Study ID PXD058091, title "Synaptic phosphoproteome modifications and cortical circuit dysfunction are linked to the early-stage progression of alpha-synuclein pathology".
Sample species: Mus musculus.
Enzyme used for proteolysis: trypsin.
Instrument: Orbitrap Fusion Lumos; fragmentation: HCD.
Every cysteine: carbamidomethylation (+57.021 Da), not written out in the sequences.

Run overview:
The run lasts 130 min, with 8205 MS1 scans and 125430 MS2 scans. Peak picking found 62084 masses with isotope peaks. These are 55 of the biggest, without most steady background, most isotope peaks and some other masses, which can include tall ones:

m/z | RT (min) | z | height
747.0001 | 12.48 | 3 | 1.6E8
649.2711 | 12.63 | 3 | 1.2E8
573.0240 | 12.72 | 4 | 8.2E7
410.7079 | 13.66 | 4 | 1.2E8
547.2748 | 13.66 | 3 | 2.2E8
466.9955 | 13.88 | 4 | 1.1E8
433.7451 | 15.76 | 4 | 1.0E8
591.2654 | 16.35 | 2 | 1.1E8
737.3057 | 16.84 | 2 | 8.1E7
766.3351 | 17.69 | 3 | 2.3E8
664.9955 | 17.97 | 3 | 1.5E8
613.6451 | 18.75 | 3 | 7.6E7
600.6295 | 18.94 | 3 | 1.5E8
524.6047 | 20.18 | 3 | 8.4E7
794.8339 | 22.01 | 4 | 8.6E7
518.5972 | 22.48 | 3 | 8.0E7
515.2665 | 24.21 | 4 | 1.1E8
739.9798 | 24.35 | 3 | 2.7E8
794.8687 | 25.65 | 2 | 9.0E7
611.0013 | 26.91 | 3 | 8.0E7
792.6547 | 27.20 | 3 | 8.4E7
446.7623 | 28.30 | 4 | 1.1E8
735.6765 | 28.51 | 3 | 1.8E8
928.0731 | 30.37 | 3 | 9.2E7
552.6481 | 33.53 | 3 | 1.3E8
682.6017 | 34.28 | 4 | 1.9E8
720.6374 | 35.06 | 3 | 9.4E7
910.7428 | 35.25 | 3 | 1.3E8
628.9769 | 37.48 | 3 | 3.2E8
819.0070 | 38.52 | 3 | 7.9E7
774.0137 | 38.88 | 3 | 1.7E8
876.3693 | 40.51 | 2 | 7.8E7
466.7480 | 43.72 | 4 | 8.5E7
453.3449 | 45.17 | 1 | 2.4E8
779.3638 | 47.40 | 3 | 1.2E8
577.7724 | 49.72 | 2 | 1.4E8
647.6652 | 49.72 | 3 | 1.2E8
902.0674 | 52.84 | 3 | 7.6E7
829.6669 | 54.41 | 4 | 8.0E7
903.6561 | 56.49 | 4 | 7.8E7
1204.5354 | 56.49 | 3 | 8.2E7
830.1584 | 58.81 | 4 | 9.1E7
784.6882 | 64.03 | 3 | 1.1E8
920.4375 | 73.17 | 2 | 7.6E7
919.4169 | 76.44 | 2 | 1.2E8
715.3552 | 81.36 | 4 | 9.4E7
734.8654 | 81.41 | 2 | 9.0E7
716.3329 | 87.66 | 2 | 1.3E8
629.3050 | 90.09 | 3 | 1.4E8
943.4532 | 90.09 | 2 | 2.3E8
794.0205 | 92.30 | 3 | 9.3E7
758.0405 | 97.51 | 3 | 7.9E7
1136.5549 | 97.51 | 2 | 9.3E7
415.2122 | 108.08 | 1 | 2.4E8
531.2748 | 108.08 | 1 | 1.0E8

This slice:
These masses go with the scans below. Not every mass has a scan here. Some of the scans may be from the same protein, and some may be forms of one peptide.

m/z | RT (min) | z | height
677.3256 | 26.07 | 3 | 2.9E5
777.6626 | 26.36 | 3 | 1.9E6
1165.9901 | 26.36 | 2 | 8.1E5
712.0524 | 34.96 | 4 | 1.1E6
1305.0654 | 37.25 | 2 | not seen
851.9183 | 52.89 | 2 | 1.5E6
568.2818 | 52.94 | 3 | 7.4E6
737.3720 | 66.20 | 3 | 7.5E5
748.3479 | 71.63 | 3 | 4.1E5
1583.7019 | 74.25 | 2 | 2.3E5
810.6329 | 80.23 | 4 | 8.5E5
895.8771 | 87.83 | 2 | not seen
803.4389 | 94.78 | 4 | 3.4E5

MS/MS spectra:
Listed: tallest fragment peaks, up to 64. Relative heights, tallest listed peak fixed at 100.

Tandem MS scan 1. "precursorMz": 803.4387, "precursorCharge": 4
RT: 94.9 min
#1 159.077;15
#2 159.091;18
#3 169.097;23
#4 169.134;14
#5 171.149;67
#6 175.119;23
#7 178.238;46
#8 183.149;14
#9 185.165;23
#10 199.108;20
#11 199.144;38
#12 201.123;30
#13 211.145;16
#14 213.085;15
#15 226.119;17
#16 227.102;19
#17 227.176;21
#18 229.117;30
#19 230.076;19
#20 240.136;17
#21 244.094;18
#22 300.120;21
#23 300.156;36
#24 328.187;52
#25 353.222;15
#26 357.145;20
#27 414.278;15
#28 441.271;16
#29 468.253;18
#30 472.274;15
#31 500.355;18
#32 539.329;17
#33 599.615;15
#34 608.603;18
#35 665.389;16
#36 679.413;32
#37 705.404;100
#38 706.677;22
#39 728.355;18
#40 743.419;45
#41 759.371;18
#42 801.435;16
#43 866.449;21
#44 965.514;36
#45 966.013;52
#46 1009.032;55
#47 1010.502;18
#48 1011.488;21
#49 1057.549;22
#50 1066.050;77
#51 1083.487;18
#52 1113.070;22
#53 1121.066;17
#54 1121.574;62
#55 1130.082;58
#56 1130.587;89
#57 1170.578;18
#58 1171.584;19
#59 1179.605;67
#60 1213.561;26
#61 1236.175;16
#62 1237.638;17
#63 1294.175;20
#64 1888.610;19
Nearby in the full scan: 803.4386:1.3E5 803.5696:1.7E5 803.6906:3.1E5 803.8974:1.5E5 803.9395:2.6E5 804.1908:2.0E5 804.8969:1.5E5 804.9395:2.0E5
Peaks accounted for:
  175.119 y1+ +R
  500.355 y4+ +VIL
  743.419 y12++
  965.514 y16++
  1009.032 y17++ +S
  1066.050 y18++ +N
  1130.082 y19++ +Q
  1179.605 y20++ +V
  199.144 b2+ +VV
  328.187 b3+ +E
  441.271 b4+ +L
  1057.549 y18-NH3++
  1121.066 y19-H2O++
  1121.574 y19-NH3++
  171.149 a2+
  300.156 internal-LAD
  966.013 y16++ 13C
  1130.587 y19++ 13C
Putative peptide: VVELLADIVQNSSLEDSQIEKERDVILR 90%
Source protein: Cytochrome b-c1 complex subunit 1, mitochondrial (Uqcrc1, Q9CZ13)

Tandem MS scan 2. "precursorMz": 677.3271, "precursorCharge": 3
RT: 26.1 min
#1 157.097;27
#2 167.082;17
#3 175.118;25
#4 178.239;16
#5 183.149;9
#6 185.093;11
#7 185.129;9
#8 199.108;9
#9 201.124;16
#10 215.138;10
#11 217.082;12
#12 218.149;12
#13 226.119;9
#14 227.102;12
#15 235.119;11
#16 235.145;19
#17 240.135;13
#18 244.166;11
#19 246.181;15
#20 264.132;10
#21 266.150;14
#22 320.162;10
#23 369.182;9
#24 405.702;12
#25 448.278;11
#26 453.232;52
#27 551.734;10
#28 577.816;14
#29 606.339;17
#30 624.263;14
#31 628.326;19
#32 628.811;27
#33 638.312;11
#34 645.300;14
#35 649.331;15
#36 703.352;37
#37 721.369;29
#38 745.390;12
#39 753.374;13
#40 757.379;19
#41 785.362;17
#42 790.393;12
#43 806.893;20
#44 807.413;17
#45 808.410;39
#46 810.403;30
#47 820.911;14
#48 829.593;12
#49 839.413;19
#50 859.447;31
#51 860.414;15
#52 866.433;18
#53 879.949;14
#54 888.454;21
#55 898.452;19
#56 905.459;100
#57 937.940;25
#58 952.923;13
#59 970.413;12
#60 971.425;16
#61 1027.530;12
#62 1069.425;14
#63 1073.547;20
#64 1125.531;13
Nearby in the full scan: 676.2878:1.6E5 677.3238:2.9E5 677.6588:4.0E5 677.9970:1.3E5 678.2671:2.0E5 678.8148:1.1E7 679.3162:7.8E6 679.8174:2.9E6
Peaks accounted for:
  246.181 y2+ +VK
  448.278 y4+ +TT
  606.339 y6+ +SA
  721.369 y7+ +D
  808.410 y8+ +S
  905.459 y9+ +P
  453.232 y9++
  1073.547 y11+ +PA
  157.097 b2+ +GV
  320.162 b3+ +Y
  703.352 y7-H2O+
  790.393 y8-H2O+
  757.379 y15-H3PO4++
  888.454 y17-H3PO4++
  859.447 b8-H3PO4+
  1027.530 b10-H3PO4+
  266.150 internal-PAP
Putative peptide: GVYVNRTS[+79.9663]PAPSDSATTVK 90%; alternatively GVYVNRT[+79.9663]SPAPSDSATTVK 10%
Positional isomers that this scan does not fully resolve.
Source protein: Cytospin-B (Specc1, Q5SXY1)

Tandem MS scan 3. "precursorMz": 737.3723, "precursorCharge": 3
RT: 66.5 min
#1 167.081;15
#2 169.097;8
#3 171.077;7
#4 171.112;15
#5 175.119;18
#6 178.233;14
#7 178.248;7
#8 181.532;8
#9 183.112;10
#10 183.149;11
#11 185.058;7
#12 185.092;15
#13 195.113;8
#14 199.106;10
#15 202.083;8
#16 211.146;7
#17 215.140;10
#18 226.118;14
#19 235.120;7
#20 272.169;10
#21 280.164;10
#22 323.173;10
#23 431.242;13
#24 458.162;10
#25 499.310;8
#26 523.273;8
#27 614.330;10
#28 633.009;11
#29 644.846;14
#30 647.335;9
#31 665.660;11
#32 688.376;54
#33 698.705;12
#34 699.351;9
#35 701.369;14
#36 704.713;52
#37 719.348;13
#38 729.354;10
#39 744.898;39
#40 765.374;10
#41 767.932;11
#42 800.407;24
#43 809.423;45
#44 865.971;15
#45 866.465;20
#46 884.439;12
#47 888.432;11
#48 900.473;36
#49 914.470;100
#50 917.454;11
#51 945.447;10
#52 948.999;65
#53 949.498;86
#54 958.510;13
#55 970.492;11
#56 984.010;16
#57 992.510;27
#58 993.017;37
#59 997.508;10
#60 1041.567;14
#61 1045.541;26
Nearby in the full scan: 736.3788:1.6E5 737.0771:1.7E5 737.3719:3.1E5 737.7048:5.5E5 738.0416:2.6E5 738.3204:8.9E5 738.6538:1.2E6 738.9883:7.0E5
Peaks accounted for:
  175.119 y1+ +R
  1045.541 y10+
  523.273 y10++
  644.846 y12++ +SR
  744.898 y14++ +SL
  809.423 y15++ +E
  865.971 y16++ +L
  665.660 y18+++ +PS[+79.9663]
  900.473 y17-H3PO4++
  948.999 y18-H3PO4++
  992.510 y19-H3PO4++
  199.106 b2-NH3+
  800.407 b15-NH3++
  704.713 prec-H3PO4+++
  949.498 y18-H3PO4++ 13C
  993.017 y19-H3PO4++ 13C
Putative peptide: KSPS[+79.9663]LESLSRPPSLGFGNTR 85%; alternatively KS[+79.9663]PSLESLSRPPSLGFGNTR 5%
Positional isomers that this scan does not fully resolve.
Source protein: Cytospin-B (Specc1, Q5SXY1)

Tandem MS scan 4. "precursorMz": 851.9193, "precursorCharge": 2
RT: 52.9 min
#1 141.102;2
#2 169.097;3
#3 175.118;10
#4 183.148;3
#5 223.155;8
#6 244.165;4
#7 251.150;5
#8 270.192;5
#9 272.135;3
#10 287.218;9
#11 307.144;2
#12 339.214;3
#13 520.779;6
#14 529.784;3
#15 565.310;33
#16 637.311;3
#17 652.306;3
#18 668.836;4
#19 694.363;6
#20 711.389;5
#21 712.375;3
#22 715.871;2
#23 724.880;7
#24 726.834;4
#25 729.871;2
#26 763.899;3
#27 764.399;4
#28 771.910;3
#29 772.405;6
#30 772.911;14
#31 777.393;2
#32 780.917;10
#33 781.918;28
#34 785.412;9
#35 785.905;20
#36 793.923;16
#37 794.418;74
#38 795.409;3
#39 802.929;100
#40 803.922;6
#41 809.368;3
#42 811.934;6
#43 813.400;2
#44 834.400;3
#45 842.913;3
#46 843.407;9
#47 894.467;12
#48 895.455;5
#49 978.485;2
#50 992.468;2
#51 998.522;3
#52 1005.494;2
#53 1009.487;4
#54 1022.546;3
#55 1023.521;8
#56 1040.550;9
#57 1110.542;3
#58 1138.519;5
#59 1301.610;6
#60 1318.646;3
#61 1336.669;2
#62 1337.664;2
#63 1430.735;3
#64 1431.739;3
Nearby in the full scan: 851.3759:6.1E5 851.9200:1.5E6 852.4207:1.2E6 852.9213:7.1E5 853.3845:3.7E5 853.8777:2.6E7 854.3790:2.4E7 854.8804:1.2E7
Peaks accounted for:
  175.118 y1+ +R
  565.310 y4+ +YLN
  894.467 y7+ +LTD
  1009.487 y8+ +D
  1110.542 y9+ +T
  270.192 b2+ +RL
  809.368 b6+
  1138.519 b9+ +LTD
  272.135 y2-NH3+
  992.468 y8-NH3+
  724.880 y12-H3PO4++
  339.214 b3-H3PO4+
  711.389 b6-H3PO4+
  1005.494 b8-H2O+
  1040.550 b9-H3PO4+
  520.779 b9-H3PO4++
  1430.735 b12-H3PO4+
  715.871 b12-H3PO4++
  802.929 prec-H3PO4++
  842.913 prec-H2O++
  843.407 prec-NH3++
  1431.739 b12-H3PO4+ 13C
Putative peptide: RLS[+79.9663]RTDLTDYLNR 98%
Source protein: Cytochrome b-c1 complex subunit 1, mitochondrial (Uqcrc1, Q9CZ13)

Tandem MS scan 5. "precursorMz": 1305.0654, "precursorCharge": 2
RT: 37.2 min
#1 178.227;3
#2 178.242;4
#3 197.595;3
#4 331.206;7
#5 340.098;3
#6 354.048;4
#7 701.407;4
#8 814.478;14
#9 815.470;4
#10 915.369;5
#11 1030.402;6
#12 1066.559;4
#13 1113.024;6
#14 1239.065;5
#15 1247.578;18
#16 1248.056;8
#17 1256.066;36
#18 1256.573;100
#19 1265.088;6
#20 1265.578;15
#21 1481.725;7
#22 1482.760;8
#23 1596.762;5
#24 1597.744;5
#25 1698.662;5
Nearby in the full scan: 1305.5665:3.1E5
Peaks accounted for:
  331.206 y3+ +GVR
  701.407 y6+ +QIE
  814.478 y7+ +I
  1066.559 y9+ +HD
  1481.725 y14+
  1596.762 y15+ +D
  915.369 b9-H3PO4+
  1030.402 b10-H3PO4+
  1256.066 prec-H3PO4++
  1256.573 prec-H3PO4++ 13C
Putative peptide: TGES[+79.9663]ARSEDDAASGEHDIQIEGVR 30%; alternatively TGESARS[+79.9663]EDDAASGEHDIQIEGVR 30%; alternatively T[+79.9663]GESARSEDDAASGEHDIQIEGVR 25%
Positional isomers that this scan does not fully resolve.
Source protein: Synaptic vesicle 2-related protein (Svop, Q8BFT9)

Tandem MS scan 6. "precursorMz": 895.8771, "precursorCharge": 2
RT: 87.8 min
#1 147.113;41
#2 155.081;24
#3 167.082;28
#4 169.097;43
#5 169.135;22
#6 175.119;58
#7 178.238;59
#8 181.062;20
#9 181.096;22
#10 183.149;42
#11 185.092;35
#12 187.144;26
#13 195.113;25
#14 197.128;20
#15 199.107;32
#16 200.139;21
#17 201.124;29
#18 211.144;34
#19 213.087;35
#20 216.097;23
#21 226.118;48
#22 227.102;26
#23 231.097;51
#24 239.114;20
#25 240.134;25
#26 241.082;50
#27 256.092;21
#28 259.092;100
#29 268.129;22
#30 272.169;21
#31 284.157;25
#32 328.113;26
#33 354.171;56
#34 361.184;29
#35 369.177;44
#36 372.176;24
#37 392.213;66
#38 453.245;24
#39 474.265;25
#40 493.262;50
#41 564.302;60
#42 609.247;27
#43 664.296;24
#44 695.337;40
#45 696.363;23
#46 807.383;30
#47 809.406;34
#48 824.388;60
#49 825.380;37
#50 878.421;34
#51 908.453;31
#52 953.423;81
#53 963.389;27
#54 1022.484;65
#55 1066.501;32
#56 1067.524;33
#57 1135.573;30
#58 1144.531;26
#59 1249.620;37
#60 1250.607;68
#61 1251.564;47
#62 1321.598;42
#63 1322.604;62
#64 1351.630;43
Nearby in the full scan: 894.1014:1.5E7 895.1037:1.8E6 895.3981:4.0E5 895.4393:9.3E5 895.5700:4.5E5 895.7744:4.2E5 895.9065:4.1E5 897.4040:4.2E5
Peaks accounted for:
  147.113 y1+ +K
  392.213 y4+ +SSA
  493.262 y5+ +T
  564.302 y6+ +A
  695.337 y7+ +M
  824.388 y8+ +E
  953.423 y9+ +E
  1066.501 y10+ +L
  259.092 b2+ +EE
  372.176 b3+ +L
  200.139 y2-H2O+
  201.124 y2-NH3+
  1321.598 y13-H3PO4+
  241.082 b2-H2O+
  231.097 a2+
  1322.604 y13-H3PO4+ 13C
Putative peptide: EELAS[+79.9663]DLEEMATSSAK 99%
Source protein: Nucleolar protein 56 (Nop56, Q9D6Z1)

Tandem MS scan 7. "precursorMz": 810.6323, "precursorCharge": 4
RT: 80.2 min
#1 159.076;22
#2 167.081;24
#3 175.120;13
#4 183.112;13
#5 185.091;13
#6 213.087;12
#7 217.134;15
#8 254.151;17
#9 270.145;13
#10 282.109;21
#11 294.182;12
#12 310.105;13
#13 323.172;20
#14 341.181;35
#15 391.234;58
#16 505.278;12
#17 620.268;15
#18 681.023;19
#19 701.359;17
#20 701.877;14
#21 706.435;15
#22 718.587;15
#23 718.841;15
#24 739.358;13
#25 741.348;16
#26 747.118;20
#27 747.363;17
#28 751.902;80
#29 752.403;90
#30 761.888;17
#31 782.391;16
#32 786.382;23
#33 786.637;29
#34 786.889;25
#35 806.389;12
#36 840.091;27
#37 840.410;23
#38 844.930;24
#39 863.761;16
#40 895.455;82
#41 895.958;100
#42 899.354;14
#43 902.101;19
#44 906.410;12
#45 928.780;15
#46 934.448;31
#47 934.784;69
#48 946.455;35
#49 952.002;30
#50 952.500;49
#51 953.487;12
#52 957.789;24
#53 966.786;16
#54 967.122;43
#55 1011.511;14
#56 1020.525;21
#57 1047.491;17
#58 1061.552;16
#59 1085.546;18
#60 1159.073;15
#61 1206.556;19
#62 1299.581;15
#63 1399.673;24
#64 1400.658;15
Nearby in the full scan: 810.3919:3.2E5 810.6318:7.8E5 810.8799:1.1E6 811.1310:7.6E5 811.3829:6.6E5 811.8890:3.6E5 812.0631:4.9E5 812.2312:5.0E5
Peaks accounted for:
  294.182 y2+ +FK
  391.234 y3+ +P
  505.278 y4+ +N
  1061.552 y10+
  751.902 y14++
  844.930 y16++ +AD
  895.455 y17++ +T
  952.002 y18++ +I
  1020.525 y19++ +H
  840.091 y23+++
  863.761 y24+++ +A
  902.101 y25+++ +D
  934.448 y26+++ +P
  159.076 b2+ +AS
  747.363 y7-NH3+
  1011.511 y19-H2O++
  254.151 b3-H2O+
  341.181 b4-H3PO4+
  620.268 b12-H3PO4++
  752.403 y14++ 13C
  895.958 y17++ 13C
  934.784 y26+++ 13C
  952.500 y18++ 13C
Putative peptide: ASLS[+79.9663]PDASDFEHITADTPSRPLSATSNPFK 75%; alternatively ASLSPDAS[+79.9663]DFEHITADTPSRPLSATSNPFK 10%; alternatively anything else 15%
Positional isomers that this scan does not fully resolve.
Source protein: Cytospin-B (Specc1, Q5SXY1)

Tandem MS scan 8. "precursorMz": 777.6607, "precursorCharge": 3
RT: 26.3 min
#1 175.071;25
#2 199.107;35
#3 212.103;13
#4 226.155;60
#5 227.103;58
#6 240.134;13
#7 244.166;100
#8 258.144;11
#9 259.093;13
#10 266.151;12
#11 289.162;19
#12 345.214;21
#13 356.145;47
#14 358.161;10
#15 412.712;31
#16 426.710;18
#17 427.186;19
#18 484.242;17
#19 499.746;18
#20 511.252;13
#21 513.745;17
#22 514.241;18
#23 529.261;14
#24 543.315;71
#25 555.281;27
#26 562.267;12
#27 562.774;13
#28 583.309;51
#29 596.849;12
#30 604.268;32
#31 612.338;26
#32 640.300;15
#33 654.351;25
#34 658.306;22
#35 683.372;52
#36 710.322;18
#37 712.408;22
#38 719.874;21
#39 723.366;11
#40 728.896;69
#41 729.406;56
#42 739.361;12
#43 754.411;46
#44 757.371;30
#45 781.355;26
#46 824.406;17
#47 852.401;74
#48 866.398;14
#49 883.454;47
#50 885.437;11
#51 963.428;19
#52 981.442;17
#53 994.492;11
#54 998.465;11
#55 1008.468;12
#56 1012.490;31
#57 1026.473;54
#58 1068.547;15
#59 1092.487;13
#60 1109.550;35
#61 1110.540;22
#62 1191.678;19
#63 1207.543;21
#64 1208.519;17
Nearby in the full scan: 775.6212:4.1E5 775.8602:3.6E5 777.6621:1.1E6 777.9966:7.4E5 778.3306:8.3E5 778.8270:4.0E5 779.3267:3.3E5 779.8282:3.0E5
Peaks accounted for:
  244.166 y2+ +PK
  345.214 y3+ +T
  543.315 y5+ +PT
  710.322 y6+ +S[+79.9663]
  781.355 y7+ +A
  852.401 y8+ +A
  981.442 y9+ +E
  1207.543 y11+ +PE
  604.268 y11++
  175.071 b2+ +SS
  529.261 b5+ +PKE
  658.306 b6+ +E
  757.371 b7+ +V
  226.155 y2-H2O+
  612.338 y6-H3PO4+
  683.372 y7-H3PO4+
  754.411 y8-H3PO4+
  883.454 y9-H3PO4+
  963.428 y9-H2O+
  1012.490 y10-H3PO4+
  1109.550 y11-H3PO4+
  555.281 y11-H3PO4++
  511.252 b5-H2O+
  640.300 b6-H2O+
  739.361 b7-H2O+
  1026.473 b10-H3PO4+
  513.745 b10-H3PO4++
  562.267 b11-H3PO4++
  199.107 internal-PT
  227.103 internal-EP
  240.134 internal-KE-H2O
  258.144 internal-KE
  259.093 internal-EE
  356.145 internal-EPE
  358.161 internal-EEV
  427.186 internal-PEEA
  484.242 internal-PKEE
  583.309 internal-PKEEV
  654.351 internal-PKEEVA
  562.774 b11-H3PO4++ 13C
Putative peptide: SSPKEEVAS[+79.9663]EPEEAAS[+79.9663]PTTPK 98%
Source protein: Nucleolar protein 56 (Nop56, Q9D6Z1)

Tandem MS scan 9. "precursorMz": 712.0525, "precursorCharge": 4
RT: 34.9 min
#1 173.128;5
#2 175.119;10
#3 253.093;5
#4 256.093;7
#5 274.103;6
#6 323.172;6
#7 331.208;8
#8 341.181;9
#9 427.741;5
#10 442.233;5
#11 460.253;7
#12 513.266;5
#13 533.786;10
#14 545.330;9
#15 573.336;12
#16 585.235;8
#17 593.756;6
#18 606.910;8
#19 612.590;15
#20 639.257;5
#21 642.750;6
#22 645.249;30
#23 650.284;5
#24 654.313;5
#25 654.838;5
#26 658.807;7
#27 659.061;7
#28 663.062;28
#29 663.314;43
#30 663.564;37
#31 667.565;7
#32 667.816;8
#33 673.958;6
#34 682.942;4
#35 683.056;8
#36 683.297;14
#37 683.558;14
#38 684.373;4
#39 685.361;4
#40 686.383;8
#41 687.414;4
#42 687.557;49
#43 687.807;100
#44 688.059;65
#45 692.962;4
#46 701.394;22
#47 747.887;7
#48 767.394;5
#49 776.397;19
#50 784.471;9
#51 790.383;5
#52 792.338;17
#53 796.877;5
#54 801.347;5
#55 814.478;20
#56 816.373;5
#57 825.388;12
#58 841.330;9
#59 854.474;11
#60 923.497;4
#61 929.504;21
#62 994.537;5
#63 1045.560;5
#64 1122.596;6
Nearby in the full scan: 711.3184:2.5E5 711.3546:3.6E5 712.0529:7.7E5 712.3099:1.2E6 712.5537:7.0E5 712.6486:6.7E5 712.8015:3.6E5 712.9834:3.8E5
Peaks accounted for:
  175.119 y1+ +R
  331.208 y3+ +GV
  460.253 y4+ +E
  573.336 y5+ +I
  701.394 y6+ +Q
  814.478 y7+ +I
  929.504 y8+ +D
  533.786 y9++ +H
  585.235 b10++
  642.750 b11++ +D
  684.373 y6-NH3+
  593.756 b11-H3PO4++
  841.330 b16-H3PO4++
  687.557 prec-H3PO4++++
  256.093 internal-GES-H2O
  274.103 internal-GES
  687.807 prec-H3PO4++++ 13C
  688.059 prec-H3PO4++++ 13C2
Putative peptide: RTGESARS[+79.9663]EDDAAS[+79.9663]GEHDIQIEGVR 35%; alternatively RT[+79.9663]GESARSEDDAAS[+79.9663]GEHDIQIEGVR 25%; alternatively RTGES[+79.9663]ARSEDDAAS[+79.9663]GEHDIQIEGVR 25%
Positional isomers that this scan does not fully resolve.
Source protein: Synaptic vesicle 2-related protein (Svop, Q8BFT9)

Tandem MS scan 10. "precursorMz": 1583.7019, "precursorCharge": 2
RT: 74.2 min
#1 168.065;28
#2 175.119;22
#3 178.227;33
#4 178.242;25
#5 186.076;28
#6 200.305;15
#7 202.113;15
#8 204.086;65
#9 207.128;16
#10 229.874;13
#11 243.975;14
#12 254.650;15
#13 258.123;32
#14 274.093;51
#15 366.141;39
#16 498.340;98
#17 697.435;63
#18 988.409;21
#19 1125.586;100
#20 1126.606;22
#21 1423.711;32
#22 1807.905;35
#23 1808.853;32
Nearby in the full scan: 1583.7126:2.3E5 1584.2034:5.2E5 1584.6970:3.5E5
Peaks accounted for:
  175.119 y1+ +R
  498.340 y4+ +PLI
  697.435 y6+ +AQ
  1125.586 y10+
  258.123 b2+ +WA
  1423.711 y14-H3PO4+
Putative peptide: WALSTEDANASDPSAEGTAS[+79.9663]PESDAQPLIR 55%; alternatively anything else 45%
Source protein: Cytospin-B (Specc1, Q5SXY1), if the peptide is right

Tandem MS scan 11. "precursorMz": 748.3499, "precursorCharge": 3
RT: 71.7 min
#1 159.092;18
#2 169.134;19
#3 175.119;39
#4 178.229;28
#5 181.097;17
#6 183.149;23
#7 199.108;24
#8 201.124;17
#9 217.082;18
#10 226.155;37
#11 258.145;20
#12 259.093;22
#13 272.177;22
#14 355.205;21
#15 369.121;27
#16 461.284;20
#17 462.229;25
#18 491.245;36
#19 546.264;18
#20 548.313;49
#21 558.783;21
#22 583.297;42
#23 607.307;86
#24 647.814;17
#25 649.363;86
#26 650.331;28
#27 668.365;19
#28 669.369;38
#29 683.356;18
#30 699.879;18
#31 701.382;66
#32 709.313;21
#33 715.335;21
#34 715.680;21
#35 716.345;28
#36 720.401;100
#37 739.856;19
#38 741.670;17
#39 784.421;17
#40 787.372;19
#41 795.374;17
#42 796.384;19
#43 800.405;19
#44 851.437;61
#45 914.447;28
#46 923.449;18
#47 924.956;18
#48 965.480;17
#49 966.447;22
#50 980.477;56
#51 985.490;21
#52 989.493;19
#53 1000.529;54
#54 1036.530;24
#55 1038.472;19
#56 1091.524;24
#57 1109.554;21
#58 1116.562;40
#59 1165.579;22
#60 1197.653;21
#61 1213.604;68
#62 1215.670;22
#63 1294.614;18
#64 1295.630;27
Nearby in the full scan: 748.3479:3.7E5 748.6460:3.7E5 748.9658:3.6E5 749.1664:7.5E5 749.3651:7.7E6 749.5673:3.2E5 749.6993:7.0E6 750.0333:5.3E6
Peaks accounted for:
  175.119 y1+ +R
  461.284 y4+ +SAK
  548.313 y5+ +S
  649.363 y6+ +T
  720.401 y7+ +A
  851.437 y8+ +M
  980.477 y9+ +E
  668.365 b6+
  1091.524 y10-H2O+
  546.264 y10-H2O++
  923.449 b9-H3PO4+
  462.229 b9-H3PO4++
  1036.530 b10-H3PO4+
  1165.579 b11-H3PO4+
  583.297 b11-H3PO4++
  1294.614 b12-H3PO4+
  647.814 b12-H3PO4++
  715.680 prec-H3PO4+++
Putative peptide: APKEELAS[+79.9663]DLEEMATSSAKR 99%
Source protein: Nucleolar protein 56 (Nop56, Q9D6Z1)

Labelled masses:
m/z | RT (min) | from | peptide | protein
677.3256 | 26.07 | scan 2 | GVYVNRTS[+79.9663]PAPSDSATTVK (site uncertain) | Specc1
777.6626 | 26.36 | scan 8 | SSPKEEVAS[+79.9663]EPEEAAS[+79.9663]PTTPK | Nop56
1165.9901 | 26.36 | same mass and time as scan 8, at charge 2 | SSPKEEVAS[+79.9663]EPEEAAS[+79.9663]PTTPK | Nop56
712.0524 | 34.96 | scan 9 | RTGESARS[+79.9663]EDDAAS[+79.9663]GEHDIQIEGVR (site uncertain) | Svop
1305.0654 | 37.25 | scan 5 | TGES[+79.9663]ARSEDDAASGEHDIQIEGVR (site uncertain) | Svop
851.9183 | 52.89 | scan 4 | RLS[+79.9663]RTDLTDYLNR | Uqcrc1
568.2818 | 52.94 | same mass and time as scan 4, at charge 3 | RLS[+79.9663]RTDLTDYLNR | Uqcrc1
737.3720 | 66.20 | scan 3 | KSPS[+79.9663]LESLSRPPSLGFGNTR (site uncertain) | Specc1
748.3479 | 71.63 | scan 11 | APKEELAS[+79.9663]DLEEMATSSAKR | Nop56
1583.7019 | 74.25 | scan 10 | WALSTEDANASDPSAEGTAS[+79.9663]PESDAQPLIR (uncertain) | Specc1, if the peptide is right
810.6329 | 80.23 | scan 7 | ASLS[+79.9663]PDASDFEHITADTPSRPLSATSNPFK (site uncertain) | Specc1
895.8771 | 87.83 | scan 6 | EELAS[+79.9663]DLEEMATSSAK | Nop56
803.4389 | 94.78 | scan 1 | VVELLADIVQNSSLEDSQIEKERDVILR | Uqcrc1

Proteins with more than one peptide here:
- Scans 1 and 4: 2 peptides of Cytochrome b-c1 complex subunit 1, mitochondrial (Uqcrc1, Q9CZ13). These scans cover residues 143-170 and 210-222 of its 480 residues.
- Scans 2, 3 and 7: 3 peptides of Cytospin-B (Specc1, Q5SXY1). These scans cover residues 321-350, 803-821 and 911-930 of its 1067 residues. Scan 10 may belong here too.
- Scans 5 and 9: 2 peptides of Synaptic vesicle 2-related protein (Svop, Q8BFT9). These scans cover residues 18-42 of its 548 residues.
- Scans 6, 8 and 11: 3 peptides of Nucleolar protein 56 (Nop56, Q9D6Z1). These scans cover residues 506-525 and 528-548 of its 580 residues.